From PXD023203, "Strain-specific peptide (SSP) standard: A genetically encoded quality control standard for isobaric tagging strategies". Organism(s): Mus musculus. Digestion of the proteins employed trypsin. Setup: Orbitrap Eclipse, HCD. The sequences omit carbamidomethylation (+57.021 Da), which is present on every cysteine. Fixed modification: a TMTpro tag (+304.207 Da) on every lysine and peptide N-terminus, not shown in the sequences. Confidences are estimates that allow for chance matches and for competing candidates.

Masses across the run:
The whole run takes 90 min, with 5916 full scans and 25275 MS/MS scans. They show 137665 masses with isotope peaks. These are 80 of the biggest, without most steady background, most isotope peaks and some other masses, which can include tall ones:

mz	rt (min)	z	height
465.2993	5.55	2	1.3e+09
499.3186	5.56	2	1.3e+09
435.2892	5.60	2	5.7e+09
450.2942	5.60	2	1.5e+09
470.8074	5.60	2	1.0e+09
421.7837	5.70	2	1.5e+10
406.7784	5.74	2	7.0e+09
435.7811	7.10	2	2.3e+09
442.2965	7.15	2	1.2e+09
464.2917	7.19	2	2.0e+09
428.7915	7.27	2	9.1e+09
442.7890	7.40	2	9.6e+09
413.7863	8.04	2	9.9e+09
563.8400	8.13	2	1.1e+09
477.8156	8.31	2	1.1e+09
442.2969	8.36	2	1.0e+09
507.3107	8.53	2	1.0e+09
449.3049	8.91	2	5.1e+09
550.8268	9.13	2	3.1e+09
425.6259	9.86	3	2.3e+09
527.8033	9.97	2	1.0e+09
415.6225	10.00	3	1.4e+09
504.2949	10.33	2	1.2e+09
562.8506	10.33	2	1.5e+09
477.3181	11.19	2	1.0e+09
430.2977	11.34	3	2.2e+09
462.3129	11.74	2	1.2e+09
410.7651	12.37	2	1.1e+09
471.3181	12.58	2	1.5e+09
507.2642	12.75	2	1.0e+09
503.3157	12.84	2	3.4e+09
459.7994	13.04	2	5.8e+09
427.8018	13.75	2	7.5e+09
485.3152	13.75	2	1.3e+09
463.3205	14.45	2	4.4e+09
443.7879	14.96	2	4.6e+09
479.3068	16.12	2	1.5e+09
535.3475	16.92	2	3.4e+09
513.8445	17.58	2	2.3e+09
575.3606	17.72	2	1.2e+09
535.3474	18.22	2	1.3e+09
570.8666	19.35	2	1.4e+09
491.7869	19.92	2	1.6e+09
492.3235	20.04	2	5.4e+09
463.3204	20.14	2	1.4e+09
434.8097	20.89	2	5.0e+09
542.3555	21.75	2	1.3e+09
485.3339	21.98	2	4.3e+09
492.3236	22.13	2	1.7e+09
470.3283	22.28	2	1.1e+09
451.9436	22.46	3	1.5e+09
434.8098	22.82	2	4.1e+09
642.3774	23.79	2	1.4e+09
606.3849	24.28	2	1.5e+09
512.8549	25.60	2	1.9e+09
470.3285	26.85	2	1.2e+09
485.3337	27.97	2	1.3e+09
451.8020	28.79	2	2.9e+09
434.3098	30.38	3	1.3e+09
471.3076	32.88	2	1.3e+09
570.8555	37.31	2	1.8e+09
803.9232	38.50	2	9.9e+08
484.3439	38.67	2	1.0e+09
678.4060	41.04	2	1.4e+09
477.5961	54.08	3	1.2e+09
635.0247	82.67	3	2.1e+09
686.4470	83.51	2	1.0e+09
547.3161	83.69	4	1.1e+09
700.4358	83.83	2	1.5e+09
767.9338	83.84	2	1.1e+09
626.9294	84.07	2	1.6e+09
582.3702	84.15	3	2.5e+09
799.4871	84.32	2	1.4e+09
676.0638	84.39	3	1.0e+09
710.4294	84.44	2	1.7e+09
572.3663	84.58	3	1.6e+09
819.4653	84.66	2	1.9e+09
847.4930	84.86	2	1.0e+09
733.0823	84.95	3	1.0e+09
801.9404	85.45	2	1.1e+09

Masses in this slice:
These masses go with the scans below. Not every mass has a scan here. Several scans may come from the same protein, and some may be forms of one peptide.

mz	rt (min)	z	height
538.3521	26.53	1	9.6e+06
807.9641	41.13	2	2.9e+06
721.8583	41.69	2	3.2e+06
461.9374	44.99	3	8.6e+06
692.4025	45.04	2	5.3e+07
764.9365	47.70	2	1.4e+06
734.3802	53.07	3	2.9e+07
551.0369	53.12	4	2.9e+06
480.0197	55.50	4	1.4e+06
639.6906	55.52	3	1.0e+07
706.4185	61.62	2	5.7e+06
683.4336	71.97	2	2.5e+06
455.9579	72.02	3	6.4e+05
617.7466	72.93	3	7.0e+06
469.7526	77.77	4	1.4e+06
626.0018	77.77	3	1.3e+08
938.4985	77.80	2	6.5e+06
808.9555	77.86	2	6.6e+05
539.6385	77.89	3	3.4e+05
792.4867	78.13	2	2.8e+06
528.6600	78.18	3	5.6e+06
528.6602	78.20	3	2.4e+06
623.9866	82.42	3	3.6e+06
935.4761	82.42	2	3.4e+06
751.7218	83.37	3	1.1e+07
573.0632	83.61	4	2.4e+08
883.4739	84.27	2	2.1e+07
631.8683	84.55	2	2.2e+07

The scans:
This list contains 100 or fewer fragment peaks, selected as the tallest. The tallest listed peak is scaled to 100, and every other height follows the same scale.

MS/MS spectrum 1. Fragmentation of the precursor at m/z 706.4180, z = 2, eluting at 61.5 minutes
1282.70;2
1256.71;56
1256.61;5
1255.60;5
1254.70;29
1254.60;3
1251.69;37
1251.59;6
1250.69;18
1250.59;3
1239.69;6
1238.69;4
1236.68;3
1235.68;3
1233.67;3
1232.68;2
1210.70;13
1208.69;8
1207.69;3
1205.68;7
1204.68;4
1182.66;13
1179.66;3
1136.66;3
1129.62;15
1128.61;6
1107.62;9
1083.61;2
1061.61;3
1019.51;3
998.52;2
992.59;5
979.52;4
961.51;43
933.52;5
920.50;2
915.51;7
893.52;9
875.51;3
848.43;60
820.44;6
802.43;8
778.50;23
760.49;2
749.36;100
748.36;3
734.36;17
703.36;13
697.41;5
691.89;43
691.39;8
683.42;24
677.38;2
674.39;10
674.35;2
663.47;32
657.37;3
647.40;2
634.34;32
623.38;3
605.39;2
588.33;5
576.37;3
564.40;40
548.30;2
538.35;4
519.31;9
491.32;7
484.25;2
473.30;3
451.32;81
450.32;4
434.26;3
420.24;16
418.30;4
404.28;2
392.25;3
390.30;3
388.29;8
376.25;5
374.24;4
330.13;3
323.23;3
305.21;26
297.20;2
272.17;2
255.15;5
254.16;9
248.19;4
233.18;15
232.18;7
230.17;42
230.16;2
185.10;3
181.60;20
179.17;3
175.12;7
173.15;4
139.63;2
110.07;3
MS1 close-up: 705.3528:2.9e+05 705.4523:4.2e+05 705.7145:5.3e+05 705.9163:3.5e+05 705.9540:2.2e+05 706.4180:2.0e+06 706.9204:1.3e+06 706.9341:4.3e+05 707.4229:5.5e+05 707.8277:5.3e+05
Labelled peaks: 451.32 [y1+ +K]; 564.40 [y2+ +I]; 663.47 [y3+ +V]; 778.50 [y4+ +D]; 893.52 [y5+ +D]; 992.59 [y6+ +V]; 420.24 [b1+ +S(+27.99)]; 519.31 [b2+ +V]; 634.34 [b3+ +D]; 749.36 [b4+ +D]; 848.43 [b5+ +V]; 961.51 [b6+ +I]; 760.49 [y4-H2O+]; 875.51 [y5-H2O+]; 392.25 [a1+]; 491.32 [a2+]; 820.44 [a5+]; 933.52 [a6+]; 697.41 [parent-H2O++]; 330.13 [int VDD]; 305.21 [whole tag]
Possible identities: {"S(+27.99)VDDVIK": "90%"}

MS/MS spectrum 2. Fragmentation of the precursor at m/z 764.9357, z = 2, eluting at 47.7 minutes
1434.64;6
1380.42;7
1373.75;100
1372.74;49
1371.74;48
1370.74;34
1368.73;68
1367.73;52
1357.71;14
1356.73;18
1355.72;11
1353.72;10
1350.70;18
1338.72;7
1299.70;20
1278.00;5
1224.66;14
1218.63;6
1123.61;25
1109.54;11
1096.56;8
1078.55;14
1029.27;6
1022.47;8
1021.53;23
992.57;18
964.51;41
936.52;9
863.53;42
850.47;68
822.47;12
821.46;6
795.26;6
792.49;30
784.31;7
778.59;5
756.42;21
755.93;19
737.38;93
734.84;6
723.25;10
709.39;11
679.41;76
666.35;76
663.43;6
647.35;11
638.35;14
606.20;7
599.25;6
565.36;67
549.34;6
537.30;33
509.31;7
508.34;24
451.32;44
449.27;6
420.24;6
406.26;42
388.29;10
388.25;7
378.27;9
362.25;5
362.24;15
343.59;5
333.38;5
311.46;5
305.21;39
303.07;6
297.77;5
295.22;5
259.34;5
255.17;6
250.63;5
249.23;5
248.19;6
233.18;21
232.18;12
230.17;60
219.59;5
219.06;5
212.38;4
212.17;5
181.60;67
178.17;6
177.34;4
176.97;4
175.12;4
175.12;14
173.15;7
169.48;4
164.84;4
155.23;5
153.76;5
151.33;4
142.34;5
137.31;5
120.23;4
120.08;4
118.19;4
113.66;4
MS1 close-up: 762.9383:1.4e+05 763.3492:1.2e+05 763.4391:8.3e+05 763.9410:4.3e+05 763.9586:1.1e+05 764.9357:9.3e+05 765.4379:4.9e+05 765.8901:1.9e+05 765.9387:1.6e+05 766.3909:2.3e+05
Labelled peaks: 451.32 [y1+ +K]; 508.34 [y2+ +G]; 565.36 [y3+ +G]; 679.41 [y4+ +N]; 792.49 [y5+ +L]; 863.53 [y6+ +A]; 992.57 [y7+ +E]; 1123.61 [y8+ +M]; 406.26 [b1+ +T]; 537.30 [b2+ +M]; 666.35 [b3+ +E]; 737.38 [b4+ +A]; 850.47 [b5+ +L]; 964.51 [b6+ +N]; 1021.53 [b7+ +G]; 1078.55 [b8+ +G]; 378.27 [a1+]; 509.31 [a2+]; 638.35 [a3+]; 709.39 [a4+]; 822.47 [a5+]; 936.52 [a6+]; 755.93 [parent-H2O++]; 756.42 [parent-NH3++]; 305.21 [whole tag]
Possible identities: {"TMEALNGGK": "99%"}

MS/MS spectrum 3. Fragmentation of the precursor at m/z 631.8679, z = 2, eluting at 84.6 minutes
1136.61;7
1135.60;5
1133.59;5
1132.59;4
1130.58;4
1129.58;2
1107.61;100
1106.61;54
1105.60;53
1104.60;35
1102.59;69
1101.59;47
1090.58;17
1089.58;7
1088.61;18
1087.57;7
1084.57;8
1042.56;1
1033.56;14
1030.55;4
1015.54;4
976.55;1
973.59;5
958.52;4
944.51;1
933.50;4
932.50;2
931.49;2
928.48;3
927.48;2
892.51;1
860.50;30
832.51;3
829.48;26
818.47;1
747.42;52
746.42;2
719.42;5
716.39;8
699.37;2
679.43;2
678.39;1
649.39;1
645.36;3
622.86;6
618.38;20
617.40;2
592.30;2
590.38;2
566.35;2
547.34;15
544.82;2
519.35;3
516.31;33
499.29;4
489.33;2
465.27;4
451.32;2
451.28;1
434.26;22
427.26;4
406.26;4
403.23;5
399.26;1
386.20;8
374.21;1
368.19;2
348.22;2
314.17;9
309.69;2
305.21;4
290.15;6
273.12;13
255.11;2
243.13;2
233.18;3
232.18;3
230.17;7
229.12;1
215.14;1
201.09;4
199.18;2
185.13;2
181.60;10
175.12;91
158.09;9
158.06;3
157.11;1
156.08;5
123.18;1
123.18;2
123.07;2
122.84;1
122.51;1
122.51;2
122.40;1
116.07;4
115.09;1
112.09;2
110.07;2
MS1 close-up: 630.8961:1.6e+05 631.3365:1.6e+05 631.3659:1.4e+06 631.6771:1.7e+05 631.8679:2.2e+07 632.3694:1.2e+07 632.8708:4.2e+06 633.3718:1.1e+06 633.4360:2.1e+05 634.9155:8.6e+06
Labelled peaks: 175.12 [y1+ +R]; 290.15 [y2+ +D]; 403.23 [y3+ +L]; 516.31 [y4+ +L]; 645.36 [y5+ +E]; 716.39 [y6+ +A]; 829.48 [y7+ +L]; 434.26 [b1+ +E]; 547.34 [b2+ +L]; 618.38 [b3+ +A]; 747.42 [b4+ +E]; 860.50 [b5+ +L]; 973.59 [b6+ +L]; 1088.61 [b7+ +D]; 157.11 [y1-H2O+]; 158.09 [y1-NH3+]; 273.12 [y2-NH3+]; 386.20 [y3-NH3+]; 499.29 [y4-NH3+]; 699.37 [y6-NH3+]; 406.26 [a1+]; 519.35 [a2+]; 590.38 [a3+]; 719.42 [a4+]; 832.51 [a5+]; 622.86 [parent-H2O++]; 185.13 [int LA]; 201.09 [int AE]; 215.14 [int EL-CO]; 229.12 [int LD]; 243.13 [int EL]; 314.17 [int LAE]; 427.26 [int LAEL]; 112.09 [R-NH3 immonium]; 305.21 [whole tag]
Possible identities: {"ELAELLDR": "99%"}

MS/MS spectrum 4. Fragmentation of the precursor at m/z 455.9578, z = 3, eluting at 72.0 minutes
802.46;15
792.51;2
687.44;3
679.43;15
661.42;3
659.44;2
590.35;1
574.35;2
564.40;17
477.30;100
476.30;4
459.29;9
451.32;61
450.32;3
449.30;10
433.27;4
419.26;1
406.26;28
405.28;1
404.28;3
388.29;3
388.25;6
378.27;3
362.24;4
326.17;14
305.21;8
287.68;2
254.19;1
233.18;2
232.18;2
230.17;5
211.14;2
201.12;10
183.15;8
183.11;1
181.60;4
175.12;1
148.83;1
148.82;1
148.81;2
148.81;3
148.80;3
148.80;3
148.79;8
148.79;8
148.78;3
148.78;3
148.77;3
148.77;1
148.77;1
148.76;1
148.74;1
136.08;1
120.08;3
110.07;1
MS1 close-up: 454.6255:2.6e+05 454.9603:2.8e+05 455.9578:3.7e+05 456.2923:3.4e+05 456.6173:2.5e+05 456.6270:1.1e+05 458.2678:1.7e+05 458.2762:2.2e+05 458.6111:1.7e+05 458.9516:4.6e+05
Labelled peaks: 451.32 [y1+ +K]; 564.40 [y2+ +L]; 679.43 [y3+ +D]; 792.51 [y4+ +L]; 406.26 [b1+ +T]; 477.30 [b2+ +A]; 574.35 [b3+ +P]; 687.44 [b4+ +L]; 802.46 [b5+ +D]; 661.42 [y3-H2O+]; 388.25 [y4-NH3++]; 459.29 [b2-H2O+]; 378.27 [a1+]; 449.30 [a2+]; 659.44 [a4+]; 183.15 [int PL-CO]; 211.14 [int PL]; 326.17 [int PLD]; 305.21 [whole tag]
Possible identities: {"TAPLDLK": "99%"}

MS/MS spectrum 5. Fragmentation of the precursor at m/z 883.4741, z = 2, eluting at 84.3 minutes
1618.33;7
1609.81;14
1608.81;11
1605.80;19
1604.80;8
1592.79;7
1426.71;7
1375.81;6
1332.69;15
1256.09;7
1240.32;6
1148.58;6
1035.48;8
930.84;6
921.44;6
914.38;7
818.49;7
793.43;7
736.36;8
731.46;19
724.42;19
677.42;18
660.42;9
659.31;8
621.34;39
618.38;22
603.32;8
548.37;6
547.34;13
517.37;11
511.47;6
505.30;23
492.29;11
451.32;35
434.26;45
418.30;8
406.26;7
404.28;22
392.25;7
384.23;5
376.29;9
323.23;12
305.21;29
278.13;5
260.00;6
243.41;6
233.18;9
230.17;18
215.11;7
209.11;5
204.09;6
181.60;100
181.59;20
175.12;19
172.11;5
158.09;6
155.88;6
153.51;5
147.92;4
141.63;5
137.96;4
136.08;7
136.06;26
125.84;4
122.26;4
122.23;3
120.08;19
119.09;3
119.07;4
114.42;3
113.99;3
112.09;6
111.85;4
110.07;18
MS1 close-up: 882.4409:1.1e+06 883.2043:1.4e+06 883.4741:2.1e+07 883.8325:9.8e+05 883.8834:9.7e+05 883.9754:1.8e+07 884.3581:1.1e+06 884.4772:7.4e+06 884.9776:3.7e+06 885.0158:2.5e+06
Labelled peaks: 175.12 [y1+ +R]; 492.29 [y4+ +FLG]; 621.34 [y5+ +E]; 736.36 [y6+ +D]; 921.44 [y8+ +QG]; 1035.48 [y9+ +N]; 1148.58 [y10+ +L]; 1332.69 [y12+ +AL]; 434.26 [b1+ +E]; 505.30 [b2+ +A]; 618.38 [b3+ +L]; 731.46 [b4+ +L]; 158.09 [y1-NH3+]; 215.11 [y2-NH3+]; 603.32 [y5-H2O+]; 406.26 [a1+]; 112.09 [R-NH3 immonium]; 120.08 [F immonium]; 305.21 [whole tag]
Possible identities: {"EALLNQGDEFLGR": "99%"}

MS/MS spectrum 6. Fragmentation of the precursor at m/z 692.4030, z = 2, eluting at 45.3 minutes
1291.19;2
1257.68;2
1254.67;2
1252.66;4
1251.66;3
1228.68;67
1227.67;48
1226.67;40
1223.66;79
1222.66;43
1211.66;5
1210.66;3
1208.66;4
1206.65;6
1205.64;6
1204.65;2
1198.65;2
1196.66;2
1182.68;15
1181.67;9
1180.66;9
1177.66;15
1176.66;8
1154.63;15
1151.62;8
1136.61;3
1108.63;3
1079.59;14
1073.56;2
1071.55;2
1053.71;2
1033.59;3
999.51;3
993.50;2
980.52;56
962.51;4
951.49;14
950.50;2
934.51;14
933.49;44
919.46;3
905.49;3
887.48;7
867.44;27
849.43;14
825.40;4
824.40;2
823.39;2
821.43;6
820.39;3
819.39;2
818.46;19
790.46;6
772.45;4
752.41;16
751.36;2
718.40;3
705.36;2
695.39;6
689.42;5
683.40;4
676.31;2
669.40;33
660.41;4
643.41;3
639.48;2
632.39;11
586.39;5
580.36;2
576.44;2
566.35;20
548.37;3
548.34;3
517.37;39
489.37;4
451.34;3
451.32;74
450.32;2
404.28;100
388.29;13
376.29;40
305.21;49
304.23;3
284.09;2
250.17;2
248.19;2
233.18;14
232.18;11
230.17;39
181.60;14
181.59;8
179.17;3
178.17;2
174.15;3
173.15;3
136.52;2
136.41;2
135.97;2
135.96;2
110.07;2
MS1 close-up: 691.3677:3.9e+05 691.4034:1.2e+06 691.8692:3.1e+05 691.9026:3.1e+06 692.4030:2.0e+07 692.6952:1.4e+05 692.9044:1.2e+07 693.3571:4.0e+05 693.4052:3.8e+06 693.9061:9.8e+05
Labelled peaks: 451.32 [y1+ +K]; 566.35 [y2+ +D]; 695.39 [y3+ +E]; 752.41 [y4+ +G]; 867.44 [y5+ +S(+27.99)]; 980.52 [y6+ +L]; 404.28 [b1+ +V]; 517.37 [b2+ +L]; 632.39 [b3+ +S(+27.99)]; 689.42 [b4+ +G]; 818.46 [b5+ +E]; 933.49 [b6+ +D]; 548.34 [y2-H2O+]; 849.43 [y5-H2O+]; 962.51 [y6-H2O+]; 376.29 [a1+]; 489.37 [a2+]; 790.46 [a5+]; 905.49 [a6+]; 683.40 [parent-H2O++]; 305.21 [whole tag]
Possible identities: {"VLS(+27.99)GEDK": "90%"}

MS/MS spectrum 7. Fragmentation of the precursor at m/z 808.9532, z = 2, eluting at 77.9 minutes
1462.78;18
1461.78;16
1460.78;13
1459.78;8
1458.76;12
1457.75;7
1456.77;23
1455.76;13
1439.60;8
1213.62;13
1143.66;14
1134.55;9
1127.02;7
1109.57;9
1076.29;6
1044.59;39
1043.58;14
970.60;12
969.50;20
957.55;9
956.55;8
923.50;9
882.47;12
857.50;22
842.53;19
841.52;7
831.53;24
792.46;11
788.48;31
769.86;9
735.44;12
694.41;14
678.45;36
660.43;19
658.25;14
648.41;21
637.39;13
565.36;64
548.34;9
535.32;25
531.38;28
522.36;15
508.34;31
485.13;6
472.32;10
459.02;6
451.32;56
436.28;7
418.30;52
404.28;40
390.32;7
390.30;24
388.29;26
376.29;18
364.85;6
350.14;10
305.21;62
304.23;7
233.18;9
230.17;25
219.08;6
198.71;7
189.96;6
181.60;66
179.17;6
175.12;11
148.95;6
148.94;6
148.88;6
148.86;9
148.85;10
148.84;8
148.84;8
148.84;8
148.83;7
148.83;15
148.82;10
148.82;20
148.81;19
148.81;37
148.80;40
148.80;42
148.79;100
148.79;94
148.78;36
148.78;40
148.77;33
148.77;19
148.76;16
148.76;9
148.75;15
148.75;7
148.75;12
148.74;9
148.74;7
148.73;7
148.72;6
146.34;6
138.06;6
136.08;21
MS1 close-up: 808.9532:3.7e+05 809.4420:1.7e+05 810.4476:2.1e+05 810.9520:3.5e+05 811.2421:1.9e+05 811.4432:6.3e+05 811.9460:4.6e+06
Labelled peaks: 451.32 [y1+ +K]; 508.34 [y2+ +G]; 637.39 [y3+ +E]; 694.41 [y4+ +G]; 882.47 [y6+ +GM]; 969.50 [y7+ +S]; 1213.62 [y9+ +ML]; 404.28 [b1+ +V]; 535.32 [b2+ +M]; 648.41 [b3+ +L]; 735.44 [b4+ +S]; 792.46 [b5+ +G]; 923.50 [b6+ +M]; 1109.57 [b8+ +GE]; 376.29 [a1+]; 305.21 [whole tag]
Possible identities: {"VMLSGMGEGK": "99%"}

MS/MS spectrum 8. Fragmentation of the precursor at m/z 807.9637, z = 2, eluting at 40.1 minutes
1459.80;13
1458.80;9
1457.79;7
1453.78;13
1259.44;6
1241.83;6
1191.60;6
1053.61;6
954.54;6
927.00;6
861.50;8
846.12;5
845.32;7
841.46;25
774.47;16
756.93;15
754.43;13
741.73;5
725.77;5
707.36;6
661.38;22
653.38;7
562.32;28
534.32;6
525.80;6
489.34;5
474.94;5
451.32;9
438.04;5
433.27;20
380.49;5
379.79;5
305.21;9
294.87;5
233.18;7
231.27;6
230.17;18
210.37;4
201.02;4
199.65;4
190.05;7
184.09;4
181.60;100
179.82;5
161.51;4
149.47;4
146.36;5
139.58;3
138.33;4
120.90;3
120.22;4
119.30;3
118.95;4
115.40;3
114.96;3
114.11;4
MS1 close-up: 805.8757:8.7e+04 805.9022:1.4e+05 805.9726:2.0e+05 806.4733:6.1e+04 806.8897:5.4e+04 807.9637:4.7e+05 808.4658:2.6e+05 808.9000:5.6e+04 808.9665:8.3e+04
Labelled peaks: 451.32 [y1+ +K]; 653.38 [y3+ +SS(+27.99)]; 754.43 [y4+ +T]; 841.46 [y5+ +S]; 954.54 [y6+ +I]; 1053.61 [y7+ +V]; 433.27 [b1+ +Q]; 562.32 [b2+ +E]; 661.38 [b3+ +V]; 774.47 [b4+ +I]; 861.50 [b5+ +S]; 534.32 [a2+]; 305.21 [whole tag]
Possible identities: {"QEVISTSS(+27.99)K": "45%", "QEVISTS(+27.99)SK": "45%"}

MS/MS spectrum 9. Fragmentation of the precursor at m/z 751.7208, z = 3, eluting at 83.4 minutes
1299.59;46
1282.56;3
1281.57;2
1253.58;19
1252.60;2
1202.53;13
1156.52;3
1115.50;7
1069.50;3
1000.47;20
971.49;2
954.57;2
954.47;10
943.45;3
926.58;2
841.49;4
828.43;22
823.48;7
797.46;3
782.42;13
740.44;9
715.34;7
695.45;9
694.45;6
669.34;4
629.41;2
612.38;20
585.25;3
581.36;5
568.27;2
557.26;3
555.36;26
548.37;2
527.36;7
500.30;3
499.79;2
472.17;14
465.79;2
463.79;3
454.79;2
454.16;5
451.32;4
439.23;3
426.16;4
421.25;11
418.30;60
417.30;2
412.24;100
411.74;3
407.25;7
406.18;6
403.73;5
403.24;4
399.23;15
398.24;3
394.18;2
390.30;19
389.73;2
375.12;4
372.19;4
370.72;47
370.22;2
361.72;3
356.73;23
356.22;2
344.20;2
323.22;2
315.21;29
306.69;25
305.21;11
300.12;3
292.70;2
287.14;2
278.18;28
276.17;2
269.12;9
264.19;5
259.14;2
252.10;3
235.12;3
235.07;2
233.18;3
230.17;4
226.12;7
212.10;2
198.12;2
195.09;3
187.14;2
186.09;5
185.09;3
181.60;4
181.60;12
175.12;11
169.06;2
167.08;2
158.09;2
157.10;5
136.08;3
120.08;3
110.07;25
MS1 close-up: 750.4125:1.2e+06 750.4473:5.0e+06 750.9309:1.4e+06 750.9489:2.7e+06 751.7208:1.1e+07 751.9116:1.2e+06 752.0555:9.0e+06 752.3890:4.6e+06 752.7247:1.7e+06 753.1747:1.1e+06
Labelled peaks: 175.12 [y1+ +R]; 276.17 [y2+ +T]; 439.23 [y3+ +Y]; 568.27 [y4+ +T(+27.99)]; 715.34 [y5+ +F]; 828.43 [y6+ +I]; 943.45 [y7+ +D]; 1000.47 [y8+ +G]; 1115.50 [y9+ +D]; 1202.53 [y10+ +S]; 1299.59 [y11+ +P]; 418.30 [b1+ +I]; 555.36 [b2+ +H]; 278.18 [b2++]; 612.38 [b3+ +G]; 306.69 [b3++]; 740.44 [b4+ +Q]; 370.72 [b4++]; 841.49 [b5+ +T]; 421.25 [b5++]; 954.57 [b6+ +I]; 158.09 [y1-NH3+]; 259.14 [y2-NH3+]; 1281.57 [y11-H2O+]; 1282.56 [y11-NH3+]; 361.72 [b4-H2O++]; 823.48 [b5-H2O+]; 412.24 [b5-H2O++]; 390.30 [a1+]; 527.36 [a2+]; 926.58 [a6+]; 157.10 [int PS-CO]; 167.08 [int PS-H2O]; 185.09 [int PS]; 186.09 [int GQ]; 195.09 [int HG]; 269.12 [int GQT-H2O]; 287.14 [int GQT]; 300.12 [int PSD]; 375.12 [int SDGD]; 472.17 [int PSDGD]; 585.25 [int PSDGDI]; 110.07 [H immonium]; 120.08 [F immonium]; 136.08 [Y immonium]; 305.21 [whole tag]
Possible identities: {"IHGQTIPSDGDIFT(+27.99)YTR": "90%"}

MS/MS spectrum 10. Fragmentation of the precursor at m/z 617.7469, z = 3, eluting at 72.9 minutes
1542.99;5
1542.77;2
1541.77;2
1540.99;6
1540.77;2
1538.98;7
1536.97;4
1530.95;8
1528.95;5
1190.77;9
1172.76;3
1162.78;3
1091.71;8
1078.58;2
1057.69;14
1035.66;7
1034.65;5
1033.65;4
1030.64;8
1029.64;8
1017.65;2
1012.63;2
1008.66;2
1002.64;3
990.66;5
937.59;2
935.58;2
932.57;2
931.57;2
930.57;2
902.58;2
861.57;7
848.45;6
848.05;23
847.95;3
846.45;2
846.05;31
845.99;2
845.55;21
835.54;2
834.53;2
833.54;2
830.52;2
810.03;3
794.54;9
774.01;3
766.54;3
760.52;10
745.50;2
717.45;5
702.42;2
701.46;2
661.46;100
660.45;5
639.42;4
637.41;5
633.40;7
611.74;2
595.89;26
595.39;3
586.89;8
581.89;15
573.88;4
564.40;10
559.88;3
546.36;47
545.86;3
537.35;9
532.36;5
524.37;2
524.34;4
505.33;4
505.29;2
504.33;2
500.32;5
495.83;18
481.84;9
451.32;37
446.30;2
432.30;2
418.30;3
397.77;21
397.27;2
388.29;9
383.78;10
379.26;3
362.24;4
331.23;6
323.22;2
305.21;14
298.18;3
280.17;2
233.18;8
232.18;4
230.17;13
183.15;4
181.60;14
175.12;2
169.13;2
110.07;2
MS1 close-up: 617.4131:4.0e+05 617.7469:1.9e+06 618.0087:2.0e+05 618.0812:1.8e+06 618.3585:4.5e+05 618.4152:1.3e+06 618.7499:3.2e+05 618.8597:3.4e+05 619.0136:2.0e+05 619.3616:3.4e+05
Labelled peaks: 451.32 [y1+ +K]; 564.40 [y2+ +L]; 661.46 [y3+ +P]; 331.23 [y3++]; 760.52 [y4+ +V]; 861.57 [y5+ +T]; 1057.69 [y7+ +PV]; 745.50 [y8++ +K]; 362.24 [b1+ +G]; 794.54 [b2+ +K]; 397.77 [b2++]; 446.30 [b3++ +P]; 990.66 [b4+ +V]; 495.83 [b4++]; 1091.71 [b5+ +T]; 546.36 [b5++]; 1190.77 [b6+ +V]; 595.89 [b6++]; 537.35 [b5-H2O++]; 1172.76 [b6-H2O+]; 586.89 [b6-H2O++]; 766.54 [a2+]; 1162.78 [a6+]; 611.74 [parent-H2O+++]; 280.17 [int PVT-H2O]; 298.18 [int PVT]; 305.21 [whole tag]
Possible identities: {"GKPVTVPLK": "99%"}

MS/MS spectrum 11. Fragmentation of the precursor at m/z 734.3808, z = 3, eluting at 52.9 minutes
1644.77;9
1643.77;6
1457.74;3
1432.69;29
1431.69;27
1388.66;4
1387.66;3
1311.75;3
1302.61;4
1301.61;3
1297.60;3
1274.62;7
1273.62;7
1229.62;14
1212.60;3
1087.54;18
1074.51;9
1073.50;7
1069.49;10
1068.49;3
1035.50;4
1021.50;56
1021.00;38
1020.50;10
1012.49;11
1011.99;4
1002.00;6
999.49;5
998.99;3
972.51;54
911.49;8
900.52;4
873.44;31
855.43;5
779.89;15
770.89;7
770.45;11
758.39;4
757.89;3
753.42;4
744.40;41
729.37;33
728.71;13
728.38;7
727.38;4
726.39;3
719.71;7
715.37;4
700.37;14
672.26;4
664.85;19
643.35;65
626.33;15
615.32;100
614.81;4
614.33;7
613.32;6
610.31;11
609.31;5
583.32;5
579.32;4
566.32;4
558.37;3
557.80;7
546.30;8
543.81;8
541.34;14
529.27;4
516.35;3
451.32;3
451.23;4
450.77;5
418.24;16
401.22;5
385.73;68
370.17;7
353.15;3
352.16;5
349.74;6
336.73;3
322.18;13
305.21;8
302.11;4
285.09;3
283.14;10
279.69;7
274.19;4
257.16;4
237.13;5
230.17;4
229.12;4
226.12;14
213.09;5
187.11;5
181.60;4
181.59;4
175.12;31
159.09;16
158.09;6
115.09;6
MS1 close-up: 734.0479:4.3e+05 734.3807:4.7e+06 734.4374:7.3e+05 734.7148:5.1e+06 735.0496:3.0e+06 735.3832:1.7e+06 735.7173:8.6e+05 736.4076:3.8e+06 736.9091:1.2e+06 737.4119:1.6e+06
Labelled peaks: 175.12 [y1+ +R]; 274.19 [y2+ +V]; 418.24 [y4+ +GS]; 546.30 [y5+ +Q]; 643.35 [y6+ +P]; 322.18 [y6++]; 744.40 [y7+ +T]; 873.44 [y8+ +E]; 972.51 [y9+ +V]; 1087.54 [y10+ +D]; 1273.62 [y11+ +W]; 1431.69 [y13+ +GT]; 1643.77 [y15+ +PD]; 558.37 [b2+ +PR]; 279.69 [b2++]; 770.45 [b4+ +PD]; 385.73 [b4++]; 557.80 [b7++ +GTW]; 1229.62 [b8+ +D]; 615.32 [b8++]; 664.85 [b9++ +V]; 1457.74 [b10+ +E]; 729.37 [b10++]; 779.89 [b11++ +T]; 158.09 [y1-NH3+]; 257.16 [y2-NH3+]; 401.22 [y4-NH3+]; 529.27 [y5-NH3+]; 626.33 [y6-NH3+]; 726.39 [y7-H2O+]; 727.38 [y7-NH3+]; 855.43 [y8-H2O+]; 541.34 [b2-NH3+]; 753.42 [b4-NH3+]; 911.49 [b6-NH3+]; 1212.60 [b8-NH3+]; 770.89 [b11-H2O++]; 728.38 [parent-H2O+++]; 728.71 [parent-NH3+++]; 187.11 [int SV]; 213.09 [int PD]; 226.12 [int PQ]; 229.12 [int VE]; 283.14 [int PQG]; 302.11 [int WD]; 370.17 [int PQGS]; 672.26 [int PDGTWD]; 159.09 [W immonium]; 305.21 [whole tag]; 1274.62 [y11+ iso1]; 1432.69 [y13+ iso1]; 1644.77 [y15+ iso1]
Possible identities: {"PRPDGTWDVETPQGSVR": "99%"}

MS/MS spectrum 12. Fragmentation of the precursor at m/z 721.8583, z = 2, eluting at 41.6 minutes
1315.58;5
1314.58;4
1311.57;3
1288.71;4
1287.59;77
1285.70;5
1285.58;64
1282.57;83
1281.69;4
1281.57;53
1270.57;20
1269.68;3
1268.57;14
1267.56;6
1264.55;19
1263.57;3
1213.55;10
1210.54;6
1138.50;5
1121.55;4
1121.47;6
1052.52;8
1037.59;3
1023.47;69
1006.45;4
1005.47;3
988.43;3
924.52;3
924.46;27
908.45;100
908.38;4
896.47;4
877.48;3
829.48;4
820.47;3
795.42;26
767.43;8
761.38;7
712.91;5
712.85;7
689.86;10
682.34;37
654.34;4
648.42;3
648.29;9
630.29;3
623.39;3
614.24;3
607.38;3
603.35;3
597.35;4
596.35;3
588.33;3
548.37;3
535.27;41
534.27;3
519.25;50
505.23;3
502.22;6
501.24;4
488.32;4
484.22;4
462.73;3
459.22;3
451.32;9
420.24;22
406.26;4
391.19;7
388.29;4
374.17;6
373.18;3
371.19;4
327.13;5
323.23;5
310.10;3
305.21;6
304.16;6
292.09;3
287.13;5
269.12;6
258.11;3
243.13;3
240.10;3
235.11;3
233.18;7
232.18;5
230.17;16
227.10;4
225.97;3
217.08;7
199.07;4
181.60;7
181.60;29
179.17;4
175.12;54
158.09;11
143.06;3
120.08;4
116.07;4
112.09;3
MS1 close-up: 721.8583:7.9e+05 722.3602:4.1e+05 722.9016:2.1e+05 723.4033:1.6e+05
Labelled peaks: 175.12 [y1+ +R]; 304.16 [y2+ +E]; 391.19 [y3+ +S]; 519.25 [y4+ +Q]; 648.29 [y5+ +E]; 761.38 [y6+ +L]; 908.45 [y7+ +F]; 1023.47 [y8+ +D]; 420.24 [b1+ +D]; 535.27 [b2+ +D]; 682.34 [b3+ +F]; 795.42 [b4+ +L]; 924.46 [b5+ +E]; 1052.52 [b6+ +Q]; 158.09 [y1-NH3+]; 287.13 [y2-NH3+]; 373.18 [y3-H2O+]; 374.17 [y3-NH3+]; 501.24 [y4-H2O+]; 502.22 [y4-NH3+]; 630.29 [y5-H2O+]; 1005.47 [y8-H2O+]; 1006.45 [y8-NH3+]; 1121.55 [b7-H2O+]; 654.34 [a3+]; 767.43 [a4+]; 896.47 [a5+]; 712.85 [parent-H2O++]; 199.07 [int SE-H2O]; 217.08 [int SE]; 240.10 [int EQ-H2O]; 243.13 [int LE]; 258.11 [int EQ]; 371.19 [int LEQ]; 505.23 [int DFLE]; 112.09 [R-NH3 immonium]; 120.08 [F immonium]; 305.21 [whole tag]
Possible identities: {"DDFLEQSER": "99%"}

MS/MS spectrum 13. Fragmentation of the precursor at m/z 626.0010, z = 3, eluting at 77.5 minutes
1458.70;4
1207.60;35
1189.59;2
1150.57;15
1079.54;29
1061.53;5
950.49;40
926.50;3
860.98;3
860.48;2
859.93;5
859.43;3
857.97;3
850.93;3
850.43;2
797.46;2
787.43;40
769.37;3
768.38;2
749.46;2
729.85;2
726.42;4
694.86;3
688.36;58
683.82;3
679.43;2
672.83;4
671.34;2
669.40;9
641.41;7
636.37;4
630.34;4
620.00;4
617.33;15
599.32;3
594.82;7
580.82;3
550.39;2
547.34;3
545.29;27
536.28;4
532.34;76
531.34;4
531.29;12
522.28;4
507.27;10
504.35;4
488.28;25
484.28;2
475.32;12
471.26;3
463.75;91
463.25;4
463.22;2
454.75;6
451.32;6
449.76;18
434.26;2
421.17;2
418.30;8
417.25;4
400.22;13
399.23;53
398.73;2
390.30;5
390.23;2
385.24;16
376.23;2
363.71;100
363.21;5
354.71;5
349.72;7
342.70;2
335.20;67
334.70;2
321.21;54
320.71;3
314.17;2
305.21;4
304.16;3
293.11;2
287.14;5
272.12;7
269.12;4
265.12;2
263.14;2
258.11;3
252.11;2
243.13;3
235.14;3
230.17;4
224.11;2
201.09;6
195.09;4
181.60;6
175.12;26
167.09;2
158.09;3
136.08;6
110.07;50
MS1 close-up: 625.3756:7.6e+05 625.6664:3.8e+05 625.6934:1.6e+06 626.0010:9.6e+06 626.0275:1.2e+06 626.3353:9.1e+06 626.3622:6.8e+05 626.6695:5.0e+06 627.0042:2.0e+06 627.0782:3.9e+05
Labelled peaks: 175.12 [y1+ +R]; 304.16 [y2+ +E]; 417.25 [y3+ +L]; 488.28 [y4+ +A]; 617.33 [y5+ +E]; 688.36 [y6+ +A]; 787.43 [y7+ +V]; 950.49 [y8+ +Y]; 1079.54 [y9+ +E]; 1150.57 [y10+ +A]; 1207.60 [y11+ +G]; 672.83 [y12++ +H]; 1458.70 [y14+ +GG]; 729.85 [y14++]; 418.30 [b1+ +I]; 475.32 [b2+ +G]; 532.34 [b3+ +G]; 669.40 [b4+ +H]; 335.20 [b4++]; 726.42 [b5+ +G]; 363.71 [b5++]; 797.46 [b6+ +A]; 399.23 [b6++]; 926.50 [b7+ +E]; 463.75 [b7++]; 545.29 [b8++ +Y]; 594.82 [b9++ +V]; 630.34 [b10++ +A]; 694.86 [b11++ +E]; 158.09 [y1-NH3+]; 287.14 [y2-NH3+]; 400.22 [y3-NH3+]; 471.26 [y4-NH3+]; 599.32 [y5-H2O+]; 671.34 [y6-NH3+]; 1061.53 [y9-H2O+]; 1189.59 [y11-H2O+]; 354.71 [b5-H2O++]; 390.23 [b6-H2O++]; 454.75 [b7-H2O++]; 536.28 [b8-H2O++]; 390.30 [a1+]; 504.35 [a3+]; 641.41 [a4+]; 620.00 [parent-H2O+++]; 167.09 [int GH-CO]; 195.09 [int GH]; 201.09 [int AE]; 235.14 [int YV-CO]; 243.13 [int LE]; 252.11 [int GGH]; 258.11 [int GAE]; 263.14 [int YV]; 265.12 [int EY-CO]; 272.12 [int AEA]; 293.11 [int EY]; 314.17 [int EAL]; 421.17 [int GAEY]; 463.22 [int AEYV]; 110.07 [H immonium]; 136.08 [Y immonium]; 305.21 [whole tag]
Possible identities: {"IGGHGAEYVAEALER": "99%"}

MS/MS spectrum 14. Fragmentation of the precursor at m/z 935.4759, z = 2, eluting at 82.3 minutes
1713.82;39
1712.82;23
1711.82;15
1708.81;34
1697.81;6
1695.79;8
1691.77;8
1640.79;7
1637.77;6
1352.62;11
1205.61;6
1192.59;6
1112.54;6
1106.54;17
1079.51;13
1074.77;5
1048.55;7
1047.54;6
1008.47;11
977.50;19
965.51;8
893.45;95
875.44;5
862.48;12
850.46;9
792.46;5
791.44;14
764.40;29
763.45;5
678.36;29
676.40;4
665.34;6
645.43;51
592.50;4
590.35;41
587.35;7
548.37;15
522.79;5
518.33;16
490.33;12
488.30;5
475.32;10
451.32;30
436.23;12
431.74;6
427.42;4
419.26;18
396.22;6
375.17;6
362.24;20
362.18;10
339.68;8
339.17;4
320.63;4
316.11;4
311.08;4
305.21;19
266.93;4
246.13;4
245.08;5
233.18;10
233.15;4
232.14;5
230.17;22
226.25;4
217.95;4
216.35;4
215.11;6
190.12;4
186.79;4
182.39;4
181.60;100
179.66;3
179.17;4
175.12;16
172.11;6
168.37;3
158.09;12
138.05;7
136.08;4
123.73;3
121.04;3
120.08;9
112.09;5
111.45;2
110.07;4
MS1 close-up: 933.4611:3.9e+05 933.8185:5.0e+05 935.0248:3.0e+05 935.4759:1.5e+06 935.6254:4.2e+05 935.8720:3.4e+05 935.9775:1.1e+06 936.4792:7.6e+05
Labelled peaks: 175.12 [y1+ +R]; 232.14 [y2+ +G]; 436.23 [y4+ +GF]; 665.34 [y6+ +QT]; 764.40 [y7+ +V]; 893.45 [y8+ +E]; 1008.47 [y9+ +D]; 1079.51 [y10+ +A]; 1192.59 [y11+ +I]; 1352.62 [y12+ +C]; 362.24 [b1+ +G]; 419.26 [b2+ +G]; 518.33 [b3+ +V]; 678.36 [b4+ +C]; 791.44 [b5+ +I]; 862.48 [b6+ +A]; 977.50 [b7+ +D]; 1106.54 [b8+ +E]; 1205.61 [b9+ +V]; 158.09 [y1-NH3+]; 215.11 [y2-NH3+]; 362.18 [y3-NH3+]; 875.44 [y8-H2O+]; 490.33 [a3+]; 763.45 [a5+]; 316.11 [int ADE]; 112.09 [R-NH3 immonium]; 120.08 [F immonium]; 305.21 [whole tag]
Possible identities: {"GGVCIADEVQTGFGR": "99%"}

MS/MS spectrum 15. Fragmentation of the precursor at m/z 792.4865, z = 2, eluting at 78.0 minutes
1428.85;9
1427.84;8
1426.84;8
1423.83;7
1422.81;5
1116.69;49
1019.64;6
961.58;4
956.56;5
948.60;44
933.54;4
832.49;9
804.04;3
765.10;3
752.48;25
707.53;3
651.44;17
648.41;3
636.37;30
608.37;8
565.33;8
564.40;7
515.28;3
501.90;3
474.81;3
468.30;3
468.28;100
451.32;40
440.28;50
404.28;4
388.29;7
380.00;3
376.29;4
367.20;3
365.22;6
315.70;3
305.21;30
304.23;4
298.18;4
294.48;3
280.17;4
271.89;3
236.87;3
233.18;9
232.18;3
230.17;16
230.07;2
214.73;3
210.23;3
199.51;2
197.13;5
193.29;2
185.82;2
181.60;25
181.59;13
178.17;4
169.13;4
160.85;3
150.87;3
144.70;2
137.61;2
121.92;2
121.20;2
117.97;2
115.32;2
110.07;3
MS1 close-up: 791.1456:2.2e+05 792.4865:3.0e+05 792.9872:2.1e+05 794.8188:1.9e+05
Labelled peaks: 451.32 [y1+ +K]; 564.40 [y2+ +L]; 651.44 [y3+ +S]; 752.48 [y4+ +T]; 948.60 [y6+ +PV]; 474.81 [y6++]; 1019.64 [y7+ +A]; 1116.69 [y8+ +P]; 468.28 [b1+ +Y]; 565.33 [b2+ +P]; 636.37 [b3+ +A]; 832.49 [b5+ +PV]; 933.54 [b6+ +T]; 440.28 [a1+]; 608.37 [a3+]; 169.13 [int PV-CO]; 197.13 [int PV]; 280.17 [int PVT-H2O]; 298.18 [int PVT]; 365.22 [int PAPV]; 305.21 [whole tag]
Possible identities: {"YPAPVTSLK": "99%"}

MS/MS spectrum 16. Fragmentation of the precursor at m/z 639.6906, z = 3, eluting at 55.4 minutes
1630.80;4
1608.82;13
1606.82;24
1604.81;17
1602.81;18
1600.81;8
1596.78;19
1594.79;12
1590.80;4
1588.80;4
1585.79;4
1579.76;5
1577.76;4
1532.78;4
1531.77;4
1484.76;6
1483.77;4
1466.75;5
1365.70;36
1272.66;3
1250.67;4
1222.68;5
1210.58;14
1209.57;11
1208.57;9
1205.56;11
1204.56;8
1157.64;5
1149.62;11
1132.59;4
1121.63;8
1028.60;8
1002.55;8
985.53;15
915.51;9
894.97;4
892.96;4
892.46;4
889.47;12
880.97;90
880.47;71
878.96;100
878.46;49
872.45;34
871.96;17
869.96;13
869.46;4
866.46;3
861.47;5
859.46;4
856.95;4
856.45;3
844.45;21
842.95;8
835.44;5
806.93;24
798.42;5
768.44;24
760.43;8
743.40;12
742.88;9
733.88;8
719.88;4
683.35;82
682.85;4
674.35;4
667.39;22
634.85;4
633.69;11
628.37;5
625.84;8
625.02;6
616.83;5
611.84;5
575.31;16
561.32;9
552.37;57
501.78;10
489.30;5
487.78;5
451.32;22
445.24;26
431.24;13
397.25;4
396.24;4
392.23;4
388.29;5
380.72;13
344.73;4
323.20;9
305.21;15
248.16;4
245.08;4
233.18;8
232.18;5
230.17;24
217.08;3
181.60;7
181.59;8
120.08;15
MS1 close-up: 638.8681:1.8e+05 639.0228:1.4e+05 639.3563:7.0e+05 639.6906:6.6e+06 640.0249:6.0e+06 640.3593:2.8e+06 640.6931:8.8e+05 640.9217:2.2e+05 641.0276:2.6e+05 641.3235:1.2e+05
Labelled peaks: 451.32 [y1+ +K]; 552.37 [y2+ +T]; 667.39 [y3+ +D]; 768.44 [y4+ +T]; 915.51 [y5+ +F]; 1028.60 [y6+ +L]; 1157.64 [y7+ +E]; 1272.66 [y8+ +D]; 489.30 [b2+ +PS]; 323.20 [b3++ +R]; 760.43 [b4+ +D]; 380.72 [b4++]; 889.47 [b5+ +E]; 445.24 [b5++]; 1002.55 [b6+ +L]; 501.78 [b6++]; 1149.62 [b7+ +F]; 575.31 [b7++]; 1250.67 [b8+ +T]; 625.84 [b8++]; 1365.70 [b9+ +D]; 683.35 [b9++]; 1466.75 [b10+ +T]; 733.88 [b10++]; 628.37 [b3-NH3+]; 743.40 [b4-NH3+]; 872.45 [b5-NH3+]; 985.53 [b6-NH3+]; 1132.59 [b7-NH3+]; 616.83 [b8-H2O++]; 674.35 [b9-H2O++]; 861.47 [a5+]; 1121.63 [a7+]; 1222.68 [a8+]; 633.69 [parent-H2O+++]; 120.08 [F immonium]; 305.21 [whole tag]
Possible identities: {"PSRDELFTDTK": "99%"}

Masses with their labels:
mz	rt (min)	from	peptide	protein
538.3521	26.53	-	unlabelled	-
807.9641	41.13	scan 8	QEVISTSS(+27.99)K (site uncertain)	Rack1
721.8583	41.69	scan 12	DDFLEQSER	Serpinf2
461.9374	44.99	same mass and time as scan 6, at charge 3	VLS(+27.99)GEDK	Hba (or a close relative)
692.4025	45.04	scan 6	VLS(+27.99)GEDK	Hba (or a close relative)
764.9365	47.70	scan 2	TMEALNGGK	Aldh1a1
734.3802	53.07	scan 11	PRPDGTWDVETPQGSVR	Dmgdh
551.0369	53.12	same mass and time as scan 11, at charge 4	PRPDGTWDVETPQGSVR	Dmgdh
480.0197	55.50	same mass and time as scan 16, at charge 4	PSRDELFTDTK	Cpt2
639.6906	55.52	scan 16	PSRDELFTDTK	Cpt2
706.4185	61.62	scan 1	S(+27.99)VDDVIK	Aldh1a1
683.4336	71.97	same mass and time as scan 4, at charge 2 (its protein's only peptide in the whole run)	TAPLDLK	Hnmt (rests on one peptide)
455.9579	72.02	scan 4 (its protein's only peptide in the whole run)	TAPLDLK	Hnmt (rests on one peptide)
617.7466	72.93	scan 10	GKPVTVPLK	Adhfe1
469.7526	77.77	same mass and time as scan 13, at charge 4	IGGHGAEYVAEALER	a variant or close relative of Hba
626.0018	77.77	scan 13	IGGHGAEYVAEALER	a variant or close relative of Hba
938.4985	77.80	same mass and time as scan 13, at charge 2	IGGHGAEYVAEALER	a variant or close relative of Hba
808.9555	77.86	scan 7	VMLSGMGEGK	Gsdmd
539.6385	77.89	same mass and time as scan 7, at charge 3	VMLSGMGEGK	Gsdmd
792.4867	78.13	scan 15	YPAPVTSLK	Dmgdh
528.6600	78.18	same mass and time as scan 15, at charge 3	YPAPVTSLK	Dmgdh
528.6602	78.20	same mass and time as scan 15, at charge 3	YPAPVTSLK	Dmgdh
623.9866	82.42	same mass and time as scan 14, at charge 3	GGVCIADEVQTGFGR	Agxt2
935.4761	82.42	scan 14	GGVCIADEVQTGFGR	Agxt2
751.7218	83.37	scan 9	IHGQTIPSDGDIFT(+27.99)YTR	Aldh1a1
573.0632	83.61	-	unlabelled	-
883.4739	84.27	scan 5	EALLNQGDEFLGR	Cyp2c23
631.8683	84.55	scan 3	ELAELLDR	Soat2

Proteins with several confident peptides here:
- Scans 1, 2 and 9: 3 peptides of Aldehyde dehydrogenase 1A1 (Aldh1a1, P24549). These scans cover residues 105-113, 140-156 and 413-419 of its 501 residues.
- Scans 6 and 13: 2 peptides of Hemoglobin subunit alpha (Hba, P01942) or of its close relatives.
- Scans 11 and 15: 2 peptides of Dimethylglycine dehydrogenase, mitochondrial (Dmgdh, Q9DBT9). These scans cover residues 208-233 of its 869 residues.